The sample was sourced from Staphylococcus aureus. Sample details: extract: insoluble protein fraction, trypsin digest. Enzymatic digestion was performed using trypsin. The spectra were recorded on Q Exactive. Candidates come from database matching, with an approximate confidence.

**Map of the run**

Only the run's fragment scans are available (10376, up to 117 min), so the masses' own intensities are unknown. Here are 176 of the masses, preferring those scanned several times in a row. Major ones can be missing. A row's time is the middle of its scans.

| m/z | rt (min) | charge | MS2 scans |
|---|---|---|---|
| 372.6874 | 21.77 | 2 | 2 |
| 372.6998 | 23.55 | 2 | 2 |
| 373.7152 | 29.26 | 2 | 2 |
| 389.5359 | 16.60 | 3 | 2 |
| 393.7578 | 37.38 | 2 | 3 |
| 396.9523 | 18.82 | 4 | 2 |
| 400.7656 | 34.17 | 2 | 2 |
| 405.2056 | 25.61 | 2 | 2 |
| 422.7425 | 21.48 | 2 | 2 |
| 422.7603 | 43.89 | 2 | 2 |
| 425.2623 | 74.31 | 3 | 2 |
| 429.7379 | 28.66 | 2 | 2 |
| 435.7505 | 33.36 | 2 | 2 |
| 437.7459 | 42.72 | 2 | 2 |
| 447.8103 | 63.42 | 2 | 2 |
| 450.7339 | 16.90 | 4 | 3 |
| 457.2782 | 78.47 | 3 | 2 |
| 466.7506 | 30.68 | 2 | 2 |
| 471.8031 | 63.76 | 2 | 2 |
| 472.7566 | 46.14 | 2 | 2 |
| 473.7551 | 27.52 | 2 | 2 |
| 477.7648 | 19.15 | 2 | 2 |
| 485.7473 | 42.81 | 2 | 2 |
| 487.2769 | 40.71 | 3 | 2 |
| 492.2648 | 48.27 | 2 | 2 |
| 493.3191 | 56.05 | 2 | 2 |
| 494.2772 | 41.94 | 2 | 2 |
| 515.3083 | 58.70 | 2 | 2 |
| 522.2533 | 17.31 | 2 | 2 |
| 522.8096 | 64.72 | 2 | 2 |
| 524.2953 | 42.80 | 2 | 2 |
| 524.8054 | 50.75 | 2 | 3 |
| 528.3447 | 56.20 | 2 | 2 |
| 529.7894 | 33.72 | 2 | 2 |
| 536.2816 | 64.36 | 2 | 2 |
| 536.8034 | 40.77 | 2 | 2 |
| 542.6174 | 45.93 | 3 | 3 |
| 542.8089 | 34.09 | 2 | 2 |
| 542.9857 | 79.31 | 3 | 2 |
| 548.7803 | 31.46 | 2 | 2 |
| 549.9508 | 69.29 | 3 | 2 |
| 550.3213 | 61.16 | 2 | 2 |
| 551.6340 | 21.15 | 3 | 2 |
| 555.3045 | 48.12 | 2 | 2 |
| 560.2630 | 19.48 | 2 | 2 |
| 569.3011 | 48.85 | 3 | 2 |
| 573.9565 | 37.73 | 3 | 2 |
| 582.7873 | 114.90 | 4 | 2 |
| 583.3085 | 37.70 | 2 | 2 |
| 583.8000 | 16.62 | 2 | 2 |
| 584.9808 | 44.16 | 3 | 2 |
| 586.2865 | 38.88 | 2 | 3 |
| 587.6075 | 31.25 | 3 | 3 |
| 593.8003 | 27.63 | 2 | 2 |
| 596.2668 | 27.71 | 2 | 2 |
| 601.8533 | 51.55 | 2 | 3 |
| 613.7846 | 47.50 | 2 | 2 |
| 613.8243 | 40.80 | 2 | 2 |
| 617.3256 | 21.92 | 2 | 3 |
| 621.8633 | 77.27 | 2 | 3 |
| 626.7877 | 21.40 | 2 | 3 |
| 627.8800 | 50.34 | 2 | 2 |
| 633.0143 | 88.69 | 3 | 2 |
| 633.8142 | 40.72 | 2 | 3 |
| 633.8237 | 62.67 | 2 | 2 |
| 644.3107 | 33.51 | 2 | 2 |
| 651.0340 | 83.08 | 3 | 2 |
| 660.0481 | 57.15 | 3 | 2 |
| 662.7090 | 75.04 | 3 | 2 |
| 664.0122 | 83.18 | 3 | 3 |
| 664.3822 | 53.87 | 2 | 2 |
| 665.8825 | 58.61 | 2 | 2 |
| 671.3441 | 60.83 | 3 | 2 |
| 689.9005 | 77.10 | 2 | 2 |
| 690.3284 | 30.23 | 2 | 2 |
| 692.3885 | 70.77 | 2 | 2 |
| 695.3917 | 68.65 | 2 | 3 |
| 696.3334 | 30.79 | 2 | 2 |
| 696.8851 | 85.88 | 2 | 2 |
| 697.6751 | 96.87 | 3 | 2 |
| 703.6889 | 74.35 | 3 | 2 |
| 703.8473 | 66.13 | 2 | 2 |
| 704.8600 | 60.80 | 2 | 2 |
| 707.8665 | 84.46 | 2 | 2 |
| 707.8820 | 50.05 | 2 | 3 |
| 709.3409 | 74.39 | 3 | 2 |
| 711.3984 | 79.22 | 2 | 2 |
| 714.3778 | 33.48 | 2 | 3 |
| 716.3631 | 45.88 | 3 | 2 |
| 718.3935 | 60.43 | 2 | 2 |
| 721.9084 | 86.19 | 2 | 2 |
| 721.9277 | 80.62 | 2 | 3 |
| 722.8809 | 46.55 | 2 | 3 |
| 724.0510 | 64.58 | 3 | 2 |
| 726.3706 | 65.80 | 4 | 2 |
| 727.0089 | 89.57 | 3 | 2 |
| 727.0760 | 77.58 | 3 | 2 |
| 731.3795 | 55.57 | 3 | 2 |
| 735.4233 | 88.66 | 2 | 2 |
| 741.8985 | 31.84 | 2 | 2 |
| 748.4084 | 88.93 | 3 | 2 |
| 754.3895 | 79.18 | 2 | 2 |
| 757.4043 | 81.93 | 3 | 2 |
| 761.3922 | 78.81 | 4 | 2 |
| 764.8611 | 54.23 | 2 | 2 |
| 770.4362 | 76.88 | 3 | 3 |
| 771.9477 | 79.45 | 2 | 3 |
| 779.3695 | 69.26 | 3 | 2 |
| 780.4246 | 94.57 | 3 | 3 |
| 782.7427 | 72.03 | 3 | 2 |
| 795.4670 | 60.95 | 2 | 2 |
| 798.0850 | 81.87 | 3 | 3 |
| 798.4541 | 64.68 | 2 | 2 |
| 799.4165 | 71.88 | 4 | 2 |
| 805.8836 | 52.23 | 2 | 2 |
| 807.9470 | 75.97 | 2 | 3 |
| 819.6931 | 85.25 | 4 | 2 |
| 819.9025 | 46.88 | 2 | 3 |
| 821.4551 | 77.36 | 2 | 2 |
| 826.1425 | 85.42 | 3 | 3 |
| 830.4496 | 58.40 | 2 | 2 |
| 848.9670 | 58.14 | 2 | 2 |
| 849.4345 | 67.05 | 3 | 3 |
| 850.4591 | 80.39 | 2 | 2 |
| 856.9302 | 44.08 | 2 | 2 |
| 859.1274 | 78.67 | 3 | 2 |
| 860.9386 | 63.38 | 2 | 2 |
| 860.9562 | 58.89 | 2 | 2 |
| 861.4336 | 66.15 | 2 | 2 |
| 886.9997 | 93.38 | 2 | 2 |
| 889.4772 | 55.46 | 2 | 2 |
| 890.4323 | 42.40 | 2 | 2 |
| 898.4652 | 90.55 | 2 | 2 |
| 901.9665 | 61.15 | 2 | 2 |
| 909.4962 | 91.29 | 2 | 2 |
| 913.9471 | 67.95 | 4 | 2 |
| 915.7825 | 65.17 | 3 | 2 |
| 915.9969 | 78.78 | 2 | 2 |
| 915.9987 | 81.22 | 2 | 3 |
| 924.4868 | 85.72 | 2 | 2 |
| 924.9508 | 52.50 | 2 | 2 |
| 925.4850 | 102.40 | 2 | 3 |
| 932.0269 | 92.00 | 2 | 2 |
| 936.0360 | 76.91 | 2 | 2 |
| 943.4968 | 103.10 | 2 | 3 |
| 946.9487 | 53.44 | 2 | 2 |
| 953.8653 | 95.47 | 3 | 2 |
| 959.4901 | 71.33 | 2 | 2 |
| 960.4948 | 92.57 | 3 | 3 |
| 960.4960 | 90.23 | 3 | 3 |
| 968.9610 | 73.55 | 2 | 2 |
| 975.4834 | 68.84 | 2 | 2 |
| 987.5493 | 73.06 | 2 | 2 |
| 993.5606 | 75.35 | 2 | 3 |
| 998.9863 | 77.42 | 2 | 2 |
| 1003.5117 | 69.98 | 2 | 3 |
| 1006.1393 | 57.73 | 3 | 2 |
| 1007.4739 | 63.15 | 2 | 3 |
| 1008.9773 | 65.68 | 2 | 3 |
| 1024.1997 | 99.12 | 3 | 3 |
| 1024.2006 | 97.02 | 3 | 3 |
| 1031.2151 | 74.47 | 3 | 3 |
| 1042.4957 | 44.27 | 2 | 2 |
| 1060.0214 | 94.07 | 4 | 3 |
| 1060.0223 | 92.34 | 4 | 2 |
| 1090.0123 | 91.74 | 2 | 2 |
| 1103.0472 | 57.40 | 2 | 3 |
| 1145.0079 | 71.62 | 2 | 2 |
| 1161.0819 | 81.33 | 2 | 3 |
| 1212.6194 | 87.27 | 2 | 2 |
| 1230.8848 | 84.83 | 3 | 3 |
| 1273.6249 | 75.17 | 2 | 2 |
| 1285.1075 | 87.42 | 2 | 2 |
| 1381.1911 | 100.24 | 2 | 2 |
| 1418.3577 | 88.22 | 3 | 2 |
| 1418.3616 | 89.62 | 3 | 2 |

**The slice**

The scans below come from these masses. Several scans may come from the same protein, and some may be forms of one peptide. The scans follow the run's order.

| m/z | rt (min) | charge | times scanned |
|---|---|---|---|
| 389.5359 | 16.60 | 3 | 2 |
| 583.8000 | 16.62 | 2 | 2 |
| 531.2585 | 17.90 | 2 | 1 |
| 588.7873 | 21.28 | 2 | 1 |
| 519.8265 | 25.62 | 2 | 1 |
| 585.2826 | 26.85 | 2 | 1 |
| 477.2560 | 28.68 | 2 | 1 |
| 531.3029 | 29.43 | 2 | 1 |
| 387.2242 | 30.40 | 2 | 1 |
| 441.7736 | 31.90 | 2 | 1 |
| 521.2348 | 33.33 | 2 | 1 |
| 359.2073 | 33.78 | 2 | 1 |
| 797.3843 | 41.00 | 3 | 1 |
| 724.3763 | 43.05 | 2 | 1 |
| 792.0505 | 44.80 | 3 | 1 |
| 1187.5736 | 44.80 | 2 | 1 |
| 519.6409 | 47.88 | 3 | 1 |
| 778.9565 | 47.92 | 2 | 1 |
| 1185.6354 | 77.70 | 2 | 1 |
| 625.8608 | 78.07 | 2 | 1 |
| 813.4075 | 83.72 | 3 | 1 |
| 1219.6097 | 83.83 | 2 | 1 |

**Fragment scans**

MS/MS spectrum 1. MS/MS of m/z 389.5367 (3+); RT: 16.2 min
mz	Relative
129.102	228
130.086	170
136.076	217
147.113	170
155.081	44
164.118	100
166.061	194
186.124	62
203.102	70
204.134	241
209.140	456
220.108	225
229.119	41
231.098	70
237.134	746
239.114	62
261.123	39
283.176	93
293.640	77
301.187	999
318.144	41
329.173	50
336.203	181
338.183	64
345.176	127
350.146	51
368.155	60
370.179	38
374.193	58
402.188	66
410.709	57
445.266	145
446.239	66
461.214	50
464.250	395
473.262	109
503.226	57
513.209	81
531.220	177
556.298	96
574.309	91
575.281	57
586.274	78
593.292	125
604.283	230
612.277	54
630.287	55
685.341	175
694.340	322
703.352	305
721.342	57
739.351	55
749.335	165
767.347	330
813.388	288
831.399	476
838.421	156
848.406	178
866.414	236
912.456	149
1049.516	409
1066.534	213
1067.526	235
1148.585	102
Proposed peptide: VHVHTEYPGK (0.99)
Peak identities:
y1: 147.113
y2: 204.134
y3: 301.187
y4: 464.250
y5: 593.292
y6: 694.340
y7: 831.399
y9: 1067.526
b2: 237.134
b3: 336.203
b4: 473.262
b5: 574.309
b6: 703.352
b7: 866.414
y1-H2O: 129.102
y1-NH3: 130.086
y2-H2O: 186.124
y3-H2O: 283.176
y4-H2O: 446.239
y5-H2O: 575.281
y7-H2O: 813.388
y8-H2O: 912.456
y9-H2O: 1049.516
b5-H2O: 556.298
b6-H2O: 685.341
b7-H2O: 848.406
a2: 209.140
a4: 445.266
a7: 838.421
PG internal: 155.081
TE-CO internal: 203.102
TE internal: 231.098
HT internal: 239.114
YP internal: 261.123
YPG internal: 318.144
VHT internal: 338.183
HTE-H2O internal: 350.146
HTE internal: 368.155
HVH internal: 374.193
HTEY internal: 531.220
Y immonium: 136.076

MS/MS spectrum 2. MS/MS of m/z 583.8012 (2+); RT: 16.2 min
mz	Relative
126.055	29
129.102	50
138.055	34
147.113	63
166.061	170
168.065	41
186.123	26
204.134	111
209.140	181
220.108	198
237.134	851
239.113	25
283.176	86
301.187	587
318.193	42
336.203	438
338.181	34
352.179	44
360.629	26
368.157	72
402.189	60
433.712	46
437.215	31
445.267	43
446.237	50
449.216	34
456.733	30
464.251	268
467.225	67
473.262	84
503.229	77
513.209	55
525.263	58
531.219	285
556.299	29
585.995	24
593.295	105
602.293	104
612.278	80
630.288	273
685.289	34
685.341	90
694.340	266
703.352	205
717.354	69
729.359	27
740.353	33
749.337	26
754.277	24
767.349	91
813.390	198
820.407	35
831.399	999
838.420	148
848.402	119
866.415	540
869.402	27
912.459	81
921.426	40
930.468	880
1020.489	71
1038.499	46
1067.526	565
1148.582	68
Same neutral mass as scan 1, in a different charge state and at about the same time. Shared peaks include scan 1's y1, y2, y3, y4, y5, y6, y7 and y9.
Proposed peptide: VHVHTEYPGK (0.99)
Peak identities:
y1: 147.113
y2: 204.134
y3: 301.187
y4: 464.251
y5: 593.295
y6: 694.340
y7: 831.399
y8: 930.468
y9: 1067.526
b2: 237.134
b3: 336.203
b4: 473.262
b6: 703.352
b6²⁺: 352.179
b7: 866.415
b7²⁺: 433.712
b9: 1020.489
y1-H2O: 129.102
y2-H2O: 186.123
y3-H2O: 283.176
y4-H2O: 446.237
y7-H2O: 813.390
y8-H2O: 912.459
y8-H2O²⁺: 456.733
y9-H2O²⁺: 525.263
b3-H2O: 318.193
b5-H2O: 556.299
b6-H2O: 685.341
b7-H2O: 848.402
a2: 209.140
a4: 445.267
a7: 838.420
HT internal: 239.113
VHT internal: 338.181
HTE internal: 368.157
VHTE internal: 467.225
HTEY internal: 531.219

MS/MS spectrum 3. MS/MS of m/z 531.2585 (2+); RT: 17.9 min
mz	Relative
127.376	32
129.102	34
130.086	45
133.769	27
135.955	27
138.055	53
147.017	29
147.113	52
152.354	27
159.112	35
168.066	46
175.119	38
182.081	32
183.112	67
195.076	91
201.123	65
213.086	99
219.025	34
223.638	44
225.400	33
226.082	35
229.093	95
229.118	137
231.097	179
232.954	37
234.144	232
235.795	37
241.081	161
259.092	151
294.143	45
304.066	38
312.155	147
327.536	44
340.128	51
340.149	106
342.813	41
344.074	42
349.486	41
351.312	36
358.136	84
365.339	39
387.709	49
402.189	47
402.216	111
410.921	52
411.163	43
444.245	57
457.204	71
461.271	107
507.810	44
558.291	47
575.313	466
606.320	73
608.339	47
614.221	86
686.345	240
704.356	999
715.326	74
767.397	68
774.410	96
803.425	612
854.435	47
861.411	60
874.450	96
Proposed peptide: EEVENNLSK (0.99)
Peak identities:
y1: 147.113
y2: 234.144
y4: 461.271
y5: 575.313
y6: 704.356
y7: 803.425
y7²⁺: 402.216
b2: 259.092
y1-H2O: 129.102
y1-NH3: 130.086
y4-NH3: 444.245
y5-NH3: 558.291
y6-H2O: 686.345
b2-H2O: 241.081
b3-H2O: 340.149
a2: 231.097
LS-H2O internal: 183.112
LS internal: 201.123
NN internal: 229.093
EV internal: 229.118
ENN-H2O internal: 340.128
ENN internal: 358.136
VENN internal: 457.204

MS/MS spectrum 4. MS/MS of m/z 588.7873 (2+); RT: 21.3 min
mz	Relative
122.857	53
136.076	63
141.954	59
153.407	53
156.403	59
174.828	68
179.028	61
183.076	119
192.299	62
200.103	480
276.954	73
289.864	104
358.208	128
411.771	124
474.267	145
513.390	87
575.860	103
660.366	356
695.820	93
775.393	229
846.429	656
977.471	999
Proposed peptide: AQMADSVNNVK (0.99)
Peak identities:
y4: 474.267
y6: 660.366
y7: 775.393
y8: 846.429
y9: 977.471
b2: 200.103
b2-NH3: 183.076

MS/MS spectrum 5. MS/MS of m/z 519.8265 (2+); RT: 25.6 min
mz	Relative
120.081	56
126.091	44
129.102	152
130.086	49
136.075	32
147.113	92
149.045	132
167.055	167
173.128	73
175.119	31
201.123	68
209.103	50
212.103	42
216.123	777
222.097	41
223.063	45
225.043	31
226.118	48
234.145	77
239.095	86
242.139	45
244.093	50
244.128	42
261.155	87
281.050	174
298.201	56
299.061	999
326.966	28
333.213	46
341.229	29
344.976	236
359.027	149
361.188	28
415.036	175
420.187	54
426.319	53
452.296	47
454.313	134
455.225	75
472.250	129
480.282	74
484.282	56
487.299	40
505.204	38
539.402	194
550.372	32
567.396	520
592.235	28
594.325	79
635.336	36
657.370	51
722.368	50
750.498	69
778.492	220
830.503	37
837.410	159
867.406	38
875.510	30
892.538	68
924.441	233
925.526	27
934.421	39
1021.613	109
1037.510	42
Proposed peptide: RAIILPNNK (0.99)
Peak identities:
y1: 147.113
y2: 261.155
y4: 472.250
b3: 341.229
b4: 454.313
b5: 567.396
b7: 778.492
b8: 892.538
y1-H2O: 129.102
y1-NH3: 130.086
y2-NH3: 244.128
y4-NH3: 455.225
b5-NH3: 550.372
b8-NH3: 875.510
a4: 426.319
a5: 539.402
a7: 750.498
Likely interfering peptide: LSNENFVSK [z=2] - b2 201.123, y2 234.145, y3 333.213, y4 480.282, y5 594.325, y7 837.410, y8 924.441

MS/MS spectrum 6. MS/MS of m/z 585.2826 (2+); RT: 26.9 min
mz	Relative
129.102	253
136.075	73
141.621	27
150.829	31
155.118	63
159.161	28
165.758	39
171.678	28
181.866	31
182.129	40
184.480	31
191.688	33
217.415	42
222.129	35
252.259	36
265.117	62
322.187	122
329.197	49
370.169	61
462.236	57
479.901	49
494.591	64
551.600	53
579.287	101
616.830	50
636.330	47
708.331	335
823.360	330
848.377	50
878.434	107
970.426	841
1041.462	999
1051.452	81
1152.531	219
Proposed peptide: KAFDEQEFR (0.99)
Peak identities:
y2: 322.187
y4: 579.287
y5: 708.331
y6: 823.360
y7: 970.426
y8: 1041.462
b4: 462.236
b7: 848.377
b2-H2O: 182.129
b3-H2O: 329.197

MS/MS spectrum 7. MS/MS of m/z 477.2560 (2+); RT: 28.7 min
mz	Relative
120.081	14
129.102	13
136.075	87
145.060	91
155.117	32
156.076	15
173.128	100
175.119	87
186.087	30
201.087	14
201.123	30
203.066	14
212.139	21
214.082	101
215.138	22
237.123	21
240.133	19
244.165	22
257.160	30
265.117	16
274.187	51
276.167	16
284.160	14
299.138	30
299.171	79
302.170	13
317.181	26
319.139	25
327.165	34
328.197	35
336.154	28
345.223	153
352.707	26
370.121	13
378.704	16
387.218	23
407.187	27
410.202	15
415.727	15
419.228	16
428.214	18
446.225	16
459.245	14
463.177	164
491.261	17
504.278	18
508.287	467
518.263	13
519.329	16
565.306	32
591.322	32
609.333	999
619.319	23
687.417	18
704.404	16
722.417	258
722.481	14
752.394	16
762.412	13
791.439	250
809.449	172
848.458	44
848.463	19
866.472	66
Proposed peptide: SGSLTYAVR (0.99)
Peak identities:
y1: 175.119
y2: 274.187
y3: 345.223
y4: 508.287
y5: 609.333
y6: 722.417
y7: 809.449
y8: 866.472
b2: 145.060
b5: 446.225
y2-NH3: 257.160
y3-NH3: 328.197
y4-NH3: 491.261
y5-H2O: 591.322
y6-H2O: 704.404
y6-H2O²⁺: 352.707
y7-H2O: 791.439
y8-H2O: 848.463
b3-H2O: 214.082
b4-H2O: 327.165
b5-H2O: 428.214
SL-CO internal: 173.128
SL internal: 201.123
LT internal: 215.138
TY-CO internal: 237.123
TY internal: 265.117
SLT-H2O internal: 284.160
SLT internal: 302.170
TYA internal: 336.154
Y immonium: 136.075

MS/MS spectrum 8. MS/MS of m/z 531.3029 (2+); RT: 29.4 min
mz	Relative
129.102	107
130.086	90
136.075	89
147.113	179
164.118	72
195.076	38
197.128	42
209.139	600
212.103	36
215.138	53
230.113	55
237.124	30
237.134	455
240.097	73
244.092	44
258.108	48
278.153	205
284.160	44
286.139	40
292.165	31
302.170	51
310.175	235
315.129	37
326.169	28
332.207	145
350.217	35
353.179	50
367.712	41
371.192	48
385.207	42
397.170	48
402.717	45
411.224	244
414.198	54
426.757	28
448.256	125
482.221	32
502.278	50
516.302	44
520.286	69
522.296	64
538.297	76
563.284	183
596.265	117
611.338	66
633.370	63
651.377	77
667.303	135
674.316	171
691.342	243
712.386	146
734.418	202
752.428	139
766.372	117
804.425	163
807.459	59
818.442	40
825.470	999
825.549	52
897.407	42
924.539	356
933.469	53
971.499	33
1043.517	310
Proposed peptide: HVLTSITYK (0.99)
Peak identities:
y1: 147.113
y2: 310.175
y3: 411.224
y5: 611.338
y6: 712.386
y7: 825.470
y8: 924.539
b2: 237.134
b3: 350.217
b5: 538.297
b6: 651.377
b7: 752.428
y1-H2O: 129.102
y1-NH3: 130.086
y2-H2O: 292.165
y7-H2O: 807.459
b3-H2O: 332.207
b5-H2O: 520.286
b6-H2O: 633.370
b7-H2O: 734.418
b7-H2O²⁺: 367.712
a2: 209.139
precursor-H2O²⁺: 522.296
LT-H2O internal: 197.128
LT internal: 215.138
LTS-H2O internal: 284.160
LTS internal: 302.170
Y immonium: 136.075
Likely interfering peptide: QEIQDAVMK [z=2] - b2 258.108, y2 278.153, b3 371.192, y4 448.256, y5 563.284, y6 691.342, y7 804.425, y8 933.469

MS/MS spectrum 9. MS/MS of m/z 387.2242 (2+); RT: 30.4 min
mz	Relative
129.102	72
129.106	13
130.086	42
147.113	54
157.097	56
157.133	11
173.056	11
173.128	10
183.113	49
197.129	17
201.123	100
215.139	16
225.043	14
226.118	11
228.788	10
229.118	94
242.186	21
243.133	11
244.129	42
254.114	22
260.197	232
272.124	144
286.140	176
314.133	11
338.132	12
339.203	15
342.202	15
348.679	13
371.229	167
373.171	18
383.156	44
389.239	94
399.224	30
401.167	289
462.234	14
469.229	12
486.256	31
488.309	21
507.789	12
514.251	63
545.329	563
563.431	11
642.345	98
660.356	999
Proposed peptide: IDGVEIK (0.99)
Peak identities:
y1: 147.113
y2: 260.197
y3: 389.239
y4: 488.309
y5: 545.329
y6: 660.356
b2: 229.118
b3: 286.140
b5: 514.251
y1-H2O: 129.102
y1-NH3: 130.086
y2-H2O: 242.186
y3-H2O: 371.229
y6-H2O: 642.345
a2: 201.123
a5: 486.256
GV internal: 157.097
DG internal: 173.056
EI-CO internal: 215.139
EI internal: 243.133
DGV internal: 272.124
VEI internal: 342.202
GVEI internal: 399.224
DGVE internal: 401.167

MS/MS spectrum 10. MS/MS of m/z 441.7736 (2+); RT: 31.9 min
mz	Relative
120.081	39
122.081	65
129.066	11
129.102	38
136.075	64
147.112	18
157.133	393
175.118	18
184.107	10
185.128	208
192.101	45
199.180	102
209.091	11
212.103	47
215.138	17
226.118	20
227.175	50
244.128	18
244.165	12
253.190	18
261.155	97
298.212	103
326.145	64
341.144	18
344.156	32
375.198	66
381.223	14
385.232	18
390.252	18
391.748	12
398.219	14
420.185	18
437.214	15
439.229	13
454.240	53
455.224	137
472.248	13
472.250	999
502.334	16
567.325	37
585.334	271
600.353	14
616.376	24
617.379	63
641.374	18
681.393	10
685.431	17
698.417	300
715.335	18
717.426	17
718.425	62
Compared with scan 5, this peptide measures about 156.11 Da lighter. The peaks in common include scan 5's y1, y2 and y4. Shifted by that mass: that scan's b3 to 185.128 (b2 here), b4 to 298.212 (b3 here).
Proposed peptide: AIILPNNK (0.99)
Peak identities:
y1: 147.112
y2: 261.155
y3: 375.198
y4: 472.250
y5: 585.334
y6: 698.417
b2: 185.128
b3: 298.212
y1-H2O: 129.102
y2-NH3: 244.128
y4-H2O: 454.240
y4-NH3: 455.224
y6-NH3: 681.393
b7-H2O: 718.425
a2: 157.133
PN-CO internal: 184.107
II-CO internal: 199.180
PN internal: 212.103
II internal: 227.175
PNN internal: 326.145
LPNN internal: 439.229

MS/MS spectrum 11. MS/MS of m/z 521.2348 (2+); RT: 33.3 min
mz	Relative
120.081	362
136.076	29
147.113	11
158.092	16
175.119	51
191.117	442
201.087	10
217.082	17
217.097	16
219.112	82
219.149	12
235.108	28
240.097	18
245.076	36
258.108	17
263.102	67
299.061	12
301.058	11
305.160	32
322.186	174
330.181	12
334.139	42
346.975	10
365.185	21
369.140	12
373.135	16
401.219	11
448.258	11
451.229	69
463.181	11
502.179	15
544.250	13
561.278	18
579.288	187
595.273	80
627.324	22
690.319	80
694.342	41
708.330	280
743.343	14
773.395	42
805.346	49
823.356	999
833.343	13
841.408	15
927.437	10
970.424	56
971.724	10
Relative to scan 6, this peptide measures about 128.10 Da lighter. The peaks in common include scan 6's y2, y4, y5, y6 and y7. Shifted by that mass: scan 6's b4 to 334.139 (b3 here).
Proposed peptide: AFDEQEFR (0.99)
Peak identities:
y1: 175.119
y2: 322.186
y3: 451.229
y4: 579.288
y5: 708.330
y6: 823.356
y7: 970.424
b2: 219.112
b3: 334.139
b4: 463.181
y1-NH3: 158.092
y2-NH3: 305.160
y4-H2O: 561.278
y5-H2O: 690.319
y6-H2O: 805.346
a2: 191.117
DE-CO internal: 217.082
FD-CO internal: 235.108
EQ-H2O internal: 240.097
DE internal: 245.076
EQ internal: 258.108
FD internal: 263.102
DEQ internal: 373.135
DEQE internal: 502.179
F immonium: 120.081

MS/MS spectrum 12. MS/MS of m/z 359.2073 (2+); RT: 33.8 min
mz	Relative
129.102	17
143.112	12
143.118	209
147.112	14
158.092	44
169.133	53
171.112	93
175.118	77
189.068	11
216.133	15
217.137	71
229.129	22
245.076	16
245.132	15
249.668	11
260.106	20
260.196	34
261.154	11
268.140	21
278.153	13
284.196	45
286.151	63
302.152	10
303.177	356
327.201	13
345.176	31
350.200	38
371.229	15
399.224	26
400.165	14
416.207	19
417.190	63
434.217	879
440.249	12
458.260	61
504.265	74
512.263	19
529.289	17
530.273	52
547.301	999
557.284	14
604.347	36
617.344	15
Proposed peptide: GLLMGAR (0.98)
Peak identities:
y1: 175.118
y3: 303.177
y4: 434.217
y5: 547.301
b2: 171.112
b3: 284.196
y1-NH3: 158.092
y2-NH3: 229.129
y3-NH3: 286.151
y4-H2O: 416.207
y4-NH3: 417.190
y5-NH3: 530.273
a2: 143.118
precursor-H2O²⁺: 350.200
MG internal: 189.068
LM-CO internal: 217.137
LM internal: 245.132
MGA internal: 260.106
LMG internal: 302.152

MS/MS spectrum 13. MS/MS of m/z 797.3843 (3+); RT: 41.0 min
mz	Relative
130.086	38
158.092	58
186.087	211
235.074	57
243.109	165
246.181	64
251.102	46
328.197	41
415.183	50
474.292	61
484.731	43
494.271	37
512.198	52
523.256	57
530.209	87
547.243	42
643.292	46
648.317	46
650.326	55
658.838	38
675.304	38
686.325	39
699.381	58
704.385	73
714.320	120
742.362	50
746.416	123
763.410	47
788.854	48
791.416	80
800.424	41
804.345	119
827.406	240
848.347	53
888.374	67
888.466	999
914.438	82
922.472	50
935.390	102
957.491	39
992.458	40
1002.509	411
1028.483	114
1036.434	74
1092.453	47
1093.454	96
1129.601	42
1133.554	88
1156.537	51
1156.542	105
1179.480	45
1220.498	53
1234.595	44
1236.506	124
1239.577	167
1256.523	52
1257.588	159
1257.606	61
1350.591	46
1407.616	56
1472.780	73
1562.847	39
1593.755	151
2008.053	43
Proposed peptide: SM[Oxidation]GATHIISGGQTMNPSTEDIVK (0.99)
Peak identities:
y2: 246.181
y4: 474.292
y6: 704.385
y7: 791.416
y8: 888.466
y9: 1002.509
y10: 1133.554
y11: 1234.595
b2: 235.074
b7: 714.320
b8: 827.406
b9: 914.438
b11: 1028.483
b12: 1156.542
b13: 1257.588
y1-NH3: 130.086
b7-CH4SO: 650.326
b8-CH4SO: 763.410
b13-H2O: 1239.577
a7: 686.325
GQ-CO internal: 158.092
GQ internal: 186.087
GGQ internal: 243.109
PSTE internal: 415.183
PSTED internal: 530.209
PSTEDI internal: 643.292

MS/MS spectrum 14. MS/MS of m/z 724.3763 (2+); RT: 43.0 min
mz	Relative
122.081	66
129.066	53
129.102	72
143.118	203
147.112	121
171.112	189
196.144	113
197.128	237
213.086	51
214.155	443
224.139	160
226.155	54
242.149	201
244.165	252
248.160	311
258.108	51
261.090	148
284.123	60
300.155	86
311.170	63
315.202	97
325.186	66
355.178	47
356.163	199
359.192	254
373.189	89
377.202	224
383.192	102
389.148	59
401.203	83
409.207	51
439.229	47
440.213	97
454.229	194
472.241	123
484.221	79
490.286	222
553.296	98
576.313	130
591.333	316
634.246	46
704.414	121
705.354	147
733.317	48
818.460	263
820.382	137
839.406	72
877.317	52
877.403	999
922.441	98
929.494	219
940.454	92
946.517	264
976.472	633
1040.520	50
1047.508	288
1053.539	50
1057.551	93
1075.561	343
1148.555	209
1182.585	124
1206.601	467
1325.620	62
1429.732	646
Proposed peptide: QLMEQNLTIETK (0.99)
Peak identities:
y1: 147.112
y2: 248.160
y3: 377.202
y4: 490.286
y5: 591.333
y6: 704.414
y7: 818.460
y8: 946.517
y9: 1075.561
y10: 1206.601
b2: 242.149
b3: 373.189
y1-H2O: 129.102
y3-H2O: 359.192
y8-NH3: 929.494
y9-H2O: 1057.551
b2-H2O: 224.139
b3-H2O: 355.178
b3-NH3: 356.163
b4-H2O: 484.221
b7-H2O: 839.406
b8-H2O: 940.454
b9-H2O: 1053.539
b10-H2O: 1182.585
a2: 214.155
EQ internal: 258.108
ME internal: 261.090
MEQ internal: 389.148
Likely interfering peptide: GLETAVGDEGGFAPK [z=2] - b2 171.112, y2 244.165, b3 300.155, y3 315.202, b4 401.203, b5 472.241, y6 576.313, y7 705.354, y8 820.382, y9 877.403, y10 976.472, y11 1047.508, y12 1148.555

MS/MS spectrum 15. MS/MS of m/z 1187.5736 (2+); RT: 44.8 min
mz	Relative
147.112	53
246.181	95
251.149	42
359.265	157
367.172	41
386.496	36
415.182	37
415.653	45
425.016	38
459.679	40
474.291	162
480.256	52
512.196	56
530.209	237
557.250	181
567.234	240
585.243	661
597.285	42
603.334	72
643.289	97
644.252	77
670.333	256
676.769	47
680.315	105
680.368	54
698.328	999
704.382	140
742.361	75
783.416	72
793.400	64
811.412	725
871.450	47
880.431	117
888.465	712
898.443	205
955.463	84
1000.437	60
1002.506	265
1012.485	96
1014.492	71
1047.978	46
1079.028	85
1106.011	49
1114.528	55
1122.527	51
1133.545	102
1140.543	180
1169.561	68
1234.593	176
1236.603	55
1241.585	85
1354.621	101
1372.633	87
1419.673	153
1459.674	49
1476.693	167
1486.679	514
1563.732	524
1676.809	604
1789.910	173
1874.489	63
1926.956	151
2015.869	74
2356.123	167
Relative to scan 13, this peptide measures about 16.00 Da lighter. Shared peaks include scan 13's y2, y4, y6, y8, y9, y10 and y11. Shifted by that mass: scan 13's b7 to 698.328, b8 to 811.412, b9 to 898.443, b11 to 1012.485, b12 to 1140.543.
Proposed peptide: SMGATHIISGGQTMNPSTEDIVK (0.99)
Peak identities:
y1: 147.112
y2: 246.181
y3: 359.265
y4: 474.291
y5: 603.334
y6: 704.382
y8: 888.465
y9: 1002.506
y10: 1133.545
y11: 1234.593
y13: 1419.673
y14: 1476.693
y15: 1563.732
y16: 1676.809
y17: 1789.910
y18: 1926.956
b6: 585.243
b7: 698.328
b8: 811.412
b9: 898.443
b10: 955.463
b11: 1012.485
b12: 1140.543
b13: 1241.585
b14: 1372.633
b15: 1486.679
b20: 2015.869
y14-NH3: 1459.674
b6-H2O: 567.234
b7-H2O: 680.315
b8-H2O: 793.400
b9-H2O: 880.431
b12-H2O: 1122.527
b14-H2O: 1354.621
b22-NH3²⁺: 1106.011
a6: 557.250
a7: 670.333
a8: 783.416
HI internal: 251.149
GATH internal: 367.172
PSTE internal: 415.182
PSTED internal: 530.209
PSTEDI internal: 643.289

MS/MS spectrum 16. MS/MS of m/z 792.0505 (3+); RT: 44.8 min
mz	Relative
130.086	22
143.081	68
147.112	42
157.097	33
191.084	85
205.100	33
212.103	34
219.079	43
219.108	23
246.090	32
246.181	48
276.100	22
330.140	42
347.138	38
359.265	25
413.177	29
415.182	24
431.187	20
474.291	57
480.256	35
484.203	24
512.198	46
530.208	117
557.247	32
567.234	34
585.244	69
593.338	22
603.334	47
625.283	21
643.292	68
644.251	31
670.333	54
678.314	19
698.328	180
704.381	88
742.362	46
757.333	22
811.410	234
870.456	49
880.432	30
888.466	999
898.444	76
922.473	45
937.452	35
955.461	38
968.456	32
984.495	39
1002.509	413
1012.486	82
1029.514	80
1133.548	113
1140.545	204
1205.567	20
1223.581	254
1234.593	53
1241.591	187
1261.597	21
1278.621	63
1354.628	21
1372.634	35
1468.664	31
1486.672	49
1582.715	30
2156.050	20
Same neutral mass as scan 15, at another charge and at about the same time. Shared peaks include scan 15's y3, y4, y5, y6, y8, y9, y10 and y11.
Proposed peptide: SMGATHIISGGQTMNPSTEDIVK (0.99)
Peak identities:
y1: 147.112
y2: 246.181
y3: 359.265
y4: 474.291
y5: 603.334
y6: 704.381
y8: 888.466
y9: 1002.509
y10: 1133.548
y11: 1234.593
y21: 2156.050
b2: 219.079
b3: 276.100
b4: 347.138
b6: 585.244
b7: 698.328
b8: 811.410
b9: 898.444
b10: 955.461
b11: 1012.486
b12: 1140.545
b13: 1241.591
b14: 1372.634
b15: 1486.672
y1-NH3: 130.086
y8-H2O: 870.456
y9-H2O: 984.495
b6-H2O: 567.234
b9-H2O: 880.432
b10-H2O: 937.452
b13-H2O: 1223.581
b14-H2O: 1354.628
b15-H2O: 1468.664
a2: 191.084
a6: 557.247
a7: 670.333
NP internal: 212.103
MN internal: 246.090
SGGQ internal: 330.140
PSTE internal: 415.182
PSTED internal: 530.208
PSTEDI internal: 643.292

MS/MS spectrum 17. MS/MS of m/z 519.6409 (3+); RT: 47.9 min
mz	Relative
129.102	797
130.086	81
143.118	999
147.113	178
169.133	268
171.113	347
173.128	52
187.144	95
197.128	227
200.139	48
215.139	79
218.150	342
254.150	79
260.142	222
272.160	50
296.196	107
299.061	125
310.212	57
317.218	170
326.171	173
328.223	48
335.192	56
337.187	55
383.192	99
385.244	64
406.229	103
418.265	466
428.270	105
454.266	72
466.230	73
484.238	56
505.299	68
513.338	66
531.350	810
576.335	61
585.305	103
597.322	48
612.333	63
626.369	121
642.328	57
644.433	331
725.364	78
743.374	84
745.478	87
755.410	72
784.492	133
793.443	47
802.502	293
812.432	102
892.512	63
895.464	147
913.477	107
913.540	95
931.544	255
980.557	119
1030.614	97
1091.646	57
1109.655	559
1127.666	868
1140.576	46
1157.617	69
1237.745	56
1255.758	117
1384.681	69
Proposed peptide: AVMKPVEGTILTVAK (0.99)
Peak identities:
y1: 147.113
y2: 218.150
y3: 317.218
y4: 418.265
y5: 531.350
y6: 644.433
y7: 745.478
y8: 802.502
y9: 931.544
y10: 1030.614
y11: 1127.666
y12: 1255.758
b2: 171.113
b6: 626.369
b7: 755.410
b8: 812.432
b9: 913.477
y1-H2O: 129.102
y1-NH3: 130.086
y2-H2O: 200.139
y5-H2O: 513.338
y8-H2O: 784.492
y9-H2O: 913.540
y11-H2O: 1109.655
y12-H2O: 1237.745
b9-H2O: 895.464
b12-NH3²⁺: 612.333
a2: 143.118
PV-CO internal: 169.133
TI-CO internal: 187.144
PV internal: 197.128
TI internal: 215.139
GTI-H2O internal: 254.150
MK internal: 260.142
GTI internal: 272.160
TIL-H2O internal: 310.212
PVE internal: 326.171
TIL internal: 328.223
PVEG internal: 383.192
GTIL internal: 385.244
KPVE internal: 454.266
PVEGT internal: 484.238
PVEGTI internal: 597.322
Likely interfering peptide: EADHTLLLHAGPEIAVASTK [z=4] - y3 335.192, y4 406.229, y5 505.299, y6 576.335, b13 1384.681

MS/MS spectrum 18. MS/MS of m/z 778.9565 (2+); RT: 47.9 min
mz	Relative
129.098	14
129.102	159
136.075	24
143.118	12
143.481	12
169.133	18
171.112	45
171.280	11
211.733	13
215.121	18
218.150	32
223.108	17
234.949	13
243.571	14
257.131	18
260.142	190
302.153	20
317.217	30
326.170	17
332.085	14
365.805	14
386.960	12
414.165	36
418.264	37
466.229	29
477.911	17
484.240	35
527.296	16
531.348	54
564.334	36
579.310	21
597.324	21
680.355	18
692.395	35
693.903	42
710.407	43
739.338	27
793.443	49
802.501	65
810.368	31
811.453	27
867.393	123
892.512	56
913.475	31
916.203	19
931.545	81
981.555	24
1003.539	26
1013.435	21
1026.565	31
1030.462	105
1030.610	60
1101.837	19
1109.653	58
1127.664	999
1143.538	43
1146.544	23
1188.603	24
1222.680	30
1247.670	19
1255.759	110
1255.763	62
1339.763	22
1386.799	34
Same neutral mass as scan 17, at another charge and at about the same time. Recurring here: that scan's y3, y4, y5, y8, y9, y10, y11 and y12.
Proposed peptide: AVMKPVEGTILTVAK (0.99)
Peak identities:
y2: 218.150
y3: 317.217
y4: 418.264
y5: 531.348
y8: 802.501
y9: 931.545
y10: 1030.610
y11: 1127.664
y11²⁺: 564.334
y12: 1255.763
y13: 1386.799
y13²⁺: 693.903
b2: 171.112
b3: 302.153
b5: 527.296
b9: 913.475
b10: 1026.565
b13: 1339.763
y1-H2O: 129.102
y11-H2O: 1109.653
b12-H2O: 1222.680
a2: 143.118
MK internal: 260.142
PVE internal: 326.170
PVEGT internal: 484.240
PVEGTI internal: 597.324

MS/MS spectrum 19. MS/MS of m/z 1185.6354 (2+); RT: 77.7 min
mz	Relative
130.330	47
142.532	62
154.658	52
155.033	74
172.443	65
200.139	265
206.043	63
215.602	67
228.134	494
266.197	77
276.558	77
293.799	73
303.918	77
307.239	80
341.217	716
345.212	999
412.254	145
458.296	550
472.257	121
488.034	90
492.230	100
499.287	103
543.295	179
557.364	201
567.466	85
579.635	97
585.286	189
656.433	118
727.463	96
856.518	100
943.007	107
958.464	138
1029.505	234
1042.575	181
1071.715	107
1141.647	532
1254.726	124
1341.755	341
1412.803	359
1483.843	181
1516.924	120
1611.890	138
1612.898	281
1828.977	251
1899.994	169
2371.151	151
Proposed peptide: NILMASEQAASIVDAEAVVIPTK (0.99)
Peak identities:
y3: 345.212
y4: 458.296
y5: 557.364
y6: 656.433
y7: 727.463
y8: 856.518
y10: 1042.575
y11: 1141.647
y12: 1254.726
y13: 1341.755
y14: 1412.803
y15: 1483.843
y16: 1611.890
b2: 228.134
b3: 341.217
b4: 472.257
b5: 543.295
b9: 958.464
b10: 1029.505
a2: 200.139

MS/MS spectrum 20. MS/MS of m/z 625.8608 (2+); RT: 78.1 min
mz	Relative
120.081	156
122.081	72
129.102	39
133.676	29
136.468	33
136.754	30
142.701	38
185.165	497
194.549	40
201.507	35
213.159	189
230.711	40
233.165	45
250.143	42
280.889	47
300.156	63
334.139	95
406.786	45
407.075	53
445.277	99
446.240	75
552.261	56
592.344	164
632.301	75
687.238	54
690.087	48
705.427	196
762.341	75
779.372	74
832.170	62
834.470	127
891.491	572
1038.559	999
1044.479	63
Proposed peptide: VIFGELFNAIK (0.99)
Peak identities:
y4: 445.277
y5: 592.344
y6: 705.427
y7: 834.470
y8: 891.491
y9: 1038.559
b2: 213.159
y1-H2O: 129.102
a2: 185.165
GEL internal: 300.156
FGE internal: 334.139
LFNA internal: 446.240
F immonium: 120.081

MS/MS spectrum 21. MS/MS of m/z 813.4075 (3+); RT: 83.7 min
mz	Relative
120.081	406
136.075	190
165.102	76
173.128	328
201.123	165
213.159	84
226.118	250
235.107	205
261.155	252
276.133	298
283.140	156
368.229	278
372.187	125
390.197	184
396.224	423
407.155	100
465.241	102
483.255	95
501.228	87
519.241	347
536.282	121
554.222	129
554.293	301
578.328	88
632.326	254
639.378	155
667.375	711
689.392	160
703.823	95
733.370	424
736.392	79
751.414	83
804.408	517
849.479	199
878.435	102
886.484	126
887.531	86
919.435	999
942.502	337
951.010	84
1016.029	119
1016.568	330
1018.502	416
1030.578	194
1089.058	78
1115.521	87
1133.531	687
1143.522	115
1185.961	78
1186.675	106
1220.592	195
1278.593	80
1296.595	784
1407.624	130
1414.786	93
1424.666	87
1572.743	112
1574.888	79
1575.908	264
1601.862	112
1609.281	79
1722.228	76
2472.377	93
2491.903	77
Proposed peptide: SIPQGISALFQYDVDATLEENK (0.98)
Peak identities:
y2: 261.155
y3: 390.197
y4: 519.241
y5: 632.326
y6: 733.370
y7: 804.408
y8: 919.435
y9: 1018.502
y10: 1133.531
y11: 1296.595
b2: 201.123
b5: 483.255
y3-H2O: 372.187
y4-H2O: 501.228
y10-H2O: 1115.521
y11-H2O: 1278.593
y12-NH3: 1407.624
y12-H2O²⁺: 703.823
b5-H2O: 465.241
b6-H2O: 578.328
b8-H2O: 736.392
b9-H2O: 849.479
a2: 173.128
PQ internal: 226.118
FQ internal: 276.133
PQG internal: 283.140
IPQG internal: 396.224
QYD internal: 407.155
FQYD internal: 554.222
PQGISA internal: 554.293
F immonium: 120.081
Y immonium: 136.075

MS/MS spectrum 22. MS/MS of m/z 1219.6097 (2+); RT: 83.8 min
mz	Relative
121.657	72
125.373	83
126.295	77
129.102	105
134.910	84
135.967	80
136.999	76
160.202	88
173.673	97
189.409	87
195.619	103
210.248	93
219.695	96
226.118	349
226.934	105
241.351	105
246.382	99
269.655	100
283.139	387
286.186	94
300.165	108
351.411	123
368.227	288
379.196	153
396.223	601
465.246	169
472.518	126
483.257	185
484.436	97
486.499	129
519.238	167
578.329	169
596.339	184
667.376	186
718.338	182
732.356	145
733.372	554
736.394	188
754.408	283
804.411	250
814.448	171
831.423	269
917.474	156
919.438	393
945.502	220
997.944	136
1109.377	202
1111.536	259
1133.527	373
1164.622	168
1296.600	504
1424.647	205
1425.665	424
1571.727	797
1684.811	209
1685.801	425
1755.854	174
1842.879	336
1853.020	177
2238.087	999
The same neutral mass as scan 21, in a different charge state and at about the same time. Shared peaks include that scan's b5, y4, y6, y7, y8, y10 and y11.
Proposed peptide: SIPQGISALFQYDVDATLEENK (0.99)
Peak identities:
y4: 519.238
y6: 733.372
y7: 804.411
y8: 919.438
y10: 1133.527
y11: 1296.600
y12: 1424.647
y13: 1571.727
y14: 1684.811
y15: 1755.854
y16: 1842.879
y20: 2238.087
b5: 483.257
b6: 596.339
b8: 754.408
y1-H2O: 129.102
b5-H2O: 465.246
b6-H2O: 578.329
b8-H2O: 736.394
PQ internal: 226.118
PQG internal: 283.139
IPQG internal: 396.223

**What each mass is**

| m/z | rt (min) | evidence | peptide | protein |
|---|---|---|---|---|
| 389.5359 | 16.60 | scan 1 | VHVHTEYPGK | SAV1226 |
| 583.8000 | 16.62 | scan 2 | VHVHTEYPGK | SAV1226 |
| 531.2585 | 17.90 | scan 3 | EEVENNLSK | SAV1226 |
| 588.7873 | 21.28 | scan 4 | AQMADSVNNVK | SAV1226 |
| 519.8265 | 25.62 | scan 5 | RAIILPNNK | SAV1226 |
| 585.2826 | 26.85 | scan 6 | KAFDEQEFR | SAV1226 |
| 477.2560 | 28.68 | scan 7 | SGSLTYAVR | SAV1226 |
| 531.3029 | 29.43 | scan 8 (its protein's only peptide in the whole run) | HVLTSITYK | DUF1307 domain-containing protein (A0AB73JH44) (rests on one peptide) |
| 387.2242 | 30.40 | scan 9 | IDGVEIK | SAV1226 |
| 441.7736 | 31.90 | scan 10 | AIILPNNK | SAV1226 |
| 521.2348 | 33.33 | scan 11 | AFDEQEFR | SAV1226 |
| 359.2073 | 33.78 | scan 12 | GLLMGAR | SAV1226 |
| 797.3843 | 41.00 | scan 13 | SM[Oxidation]GATHIISGGQTMNPSTEDIVK | SAV1226 |
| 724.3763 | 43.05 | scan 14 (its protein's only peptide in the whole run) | QLMEQNLTIETK | Inositol monophosphatase (A0AAE8TK93) (rests on one peptide) |
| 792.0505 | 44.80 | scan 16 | SMGATHIISGGQTMNPSTEDIVK | SAV1226 |
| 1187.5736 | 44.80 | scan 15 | SMGATHIISGGQTMNPSTEDIVK | SAV1226 |
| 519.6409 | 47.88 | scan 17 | AVMKPVEGTILTVAK | SAV1226 |
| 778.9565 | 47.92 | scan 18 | AVMKPVEGTILTVAK | SAV1226 |
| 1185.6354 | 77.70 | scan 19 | NILMASEQAASIVDAEAVVIPTK | SAV1226 |
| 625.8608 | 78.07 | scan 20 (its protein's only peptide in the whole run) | VIFGELFNAIK | CPBP family intramembrane metalloprotease (A0A6B0BCW2) (rests on one peptide) |
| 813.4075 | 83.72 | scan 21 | SIPQGISALFQYDVDATLEENK | SAV1226 |
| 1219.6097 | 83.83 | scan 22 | SIPQGISALFQYDVDATLEENK | SAV1226 |

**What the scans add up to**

- Scans 1, 2, 3, 4, 5, 6, 7, 9, 10, 11, 12, 13, 15, 16, 17, 18, 19, 21 and 22: 14 peptides of Uncharacterized protein SAV1226 (SAV1226, Q99UP2). These scans cover residues 54-62, 74-80, 123-137, 252-260, 281-290, 350-372, 381-454 and 458-464 of its 548 residues.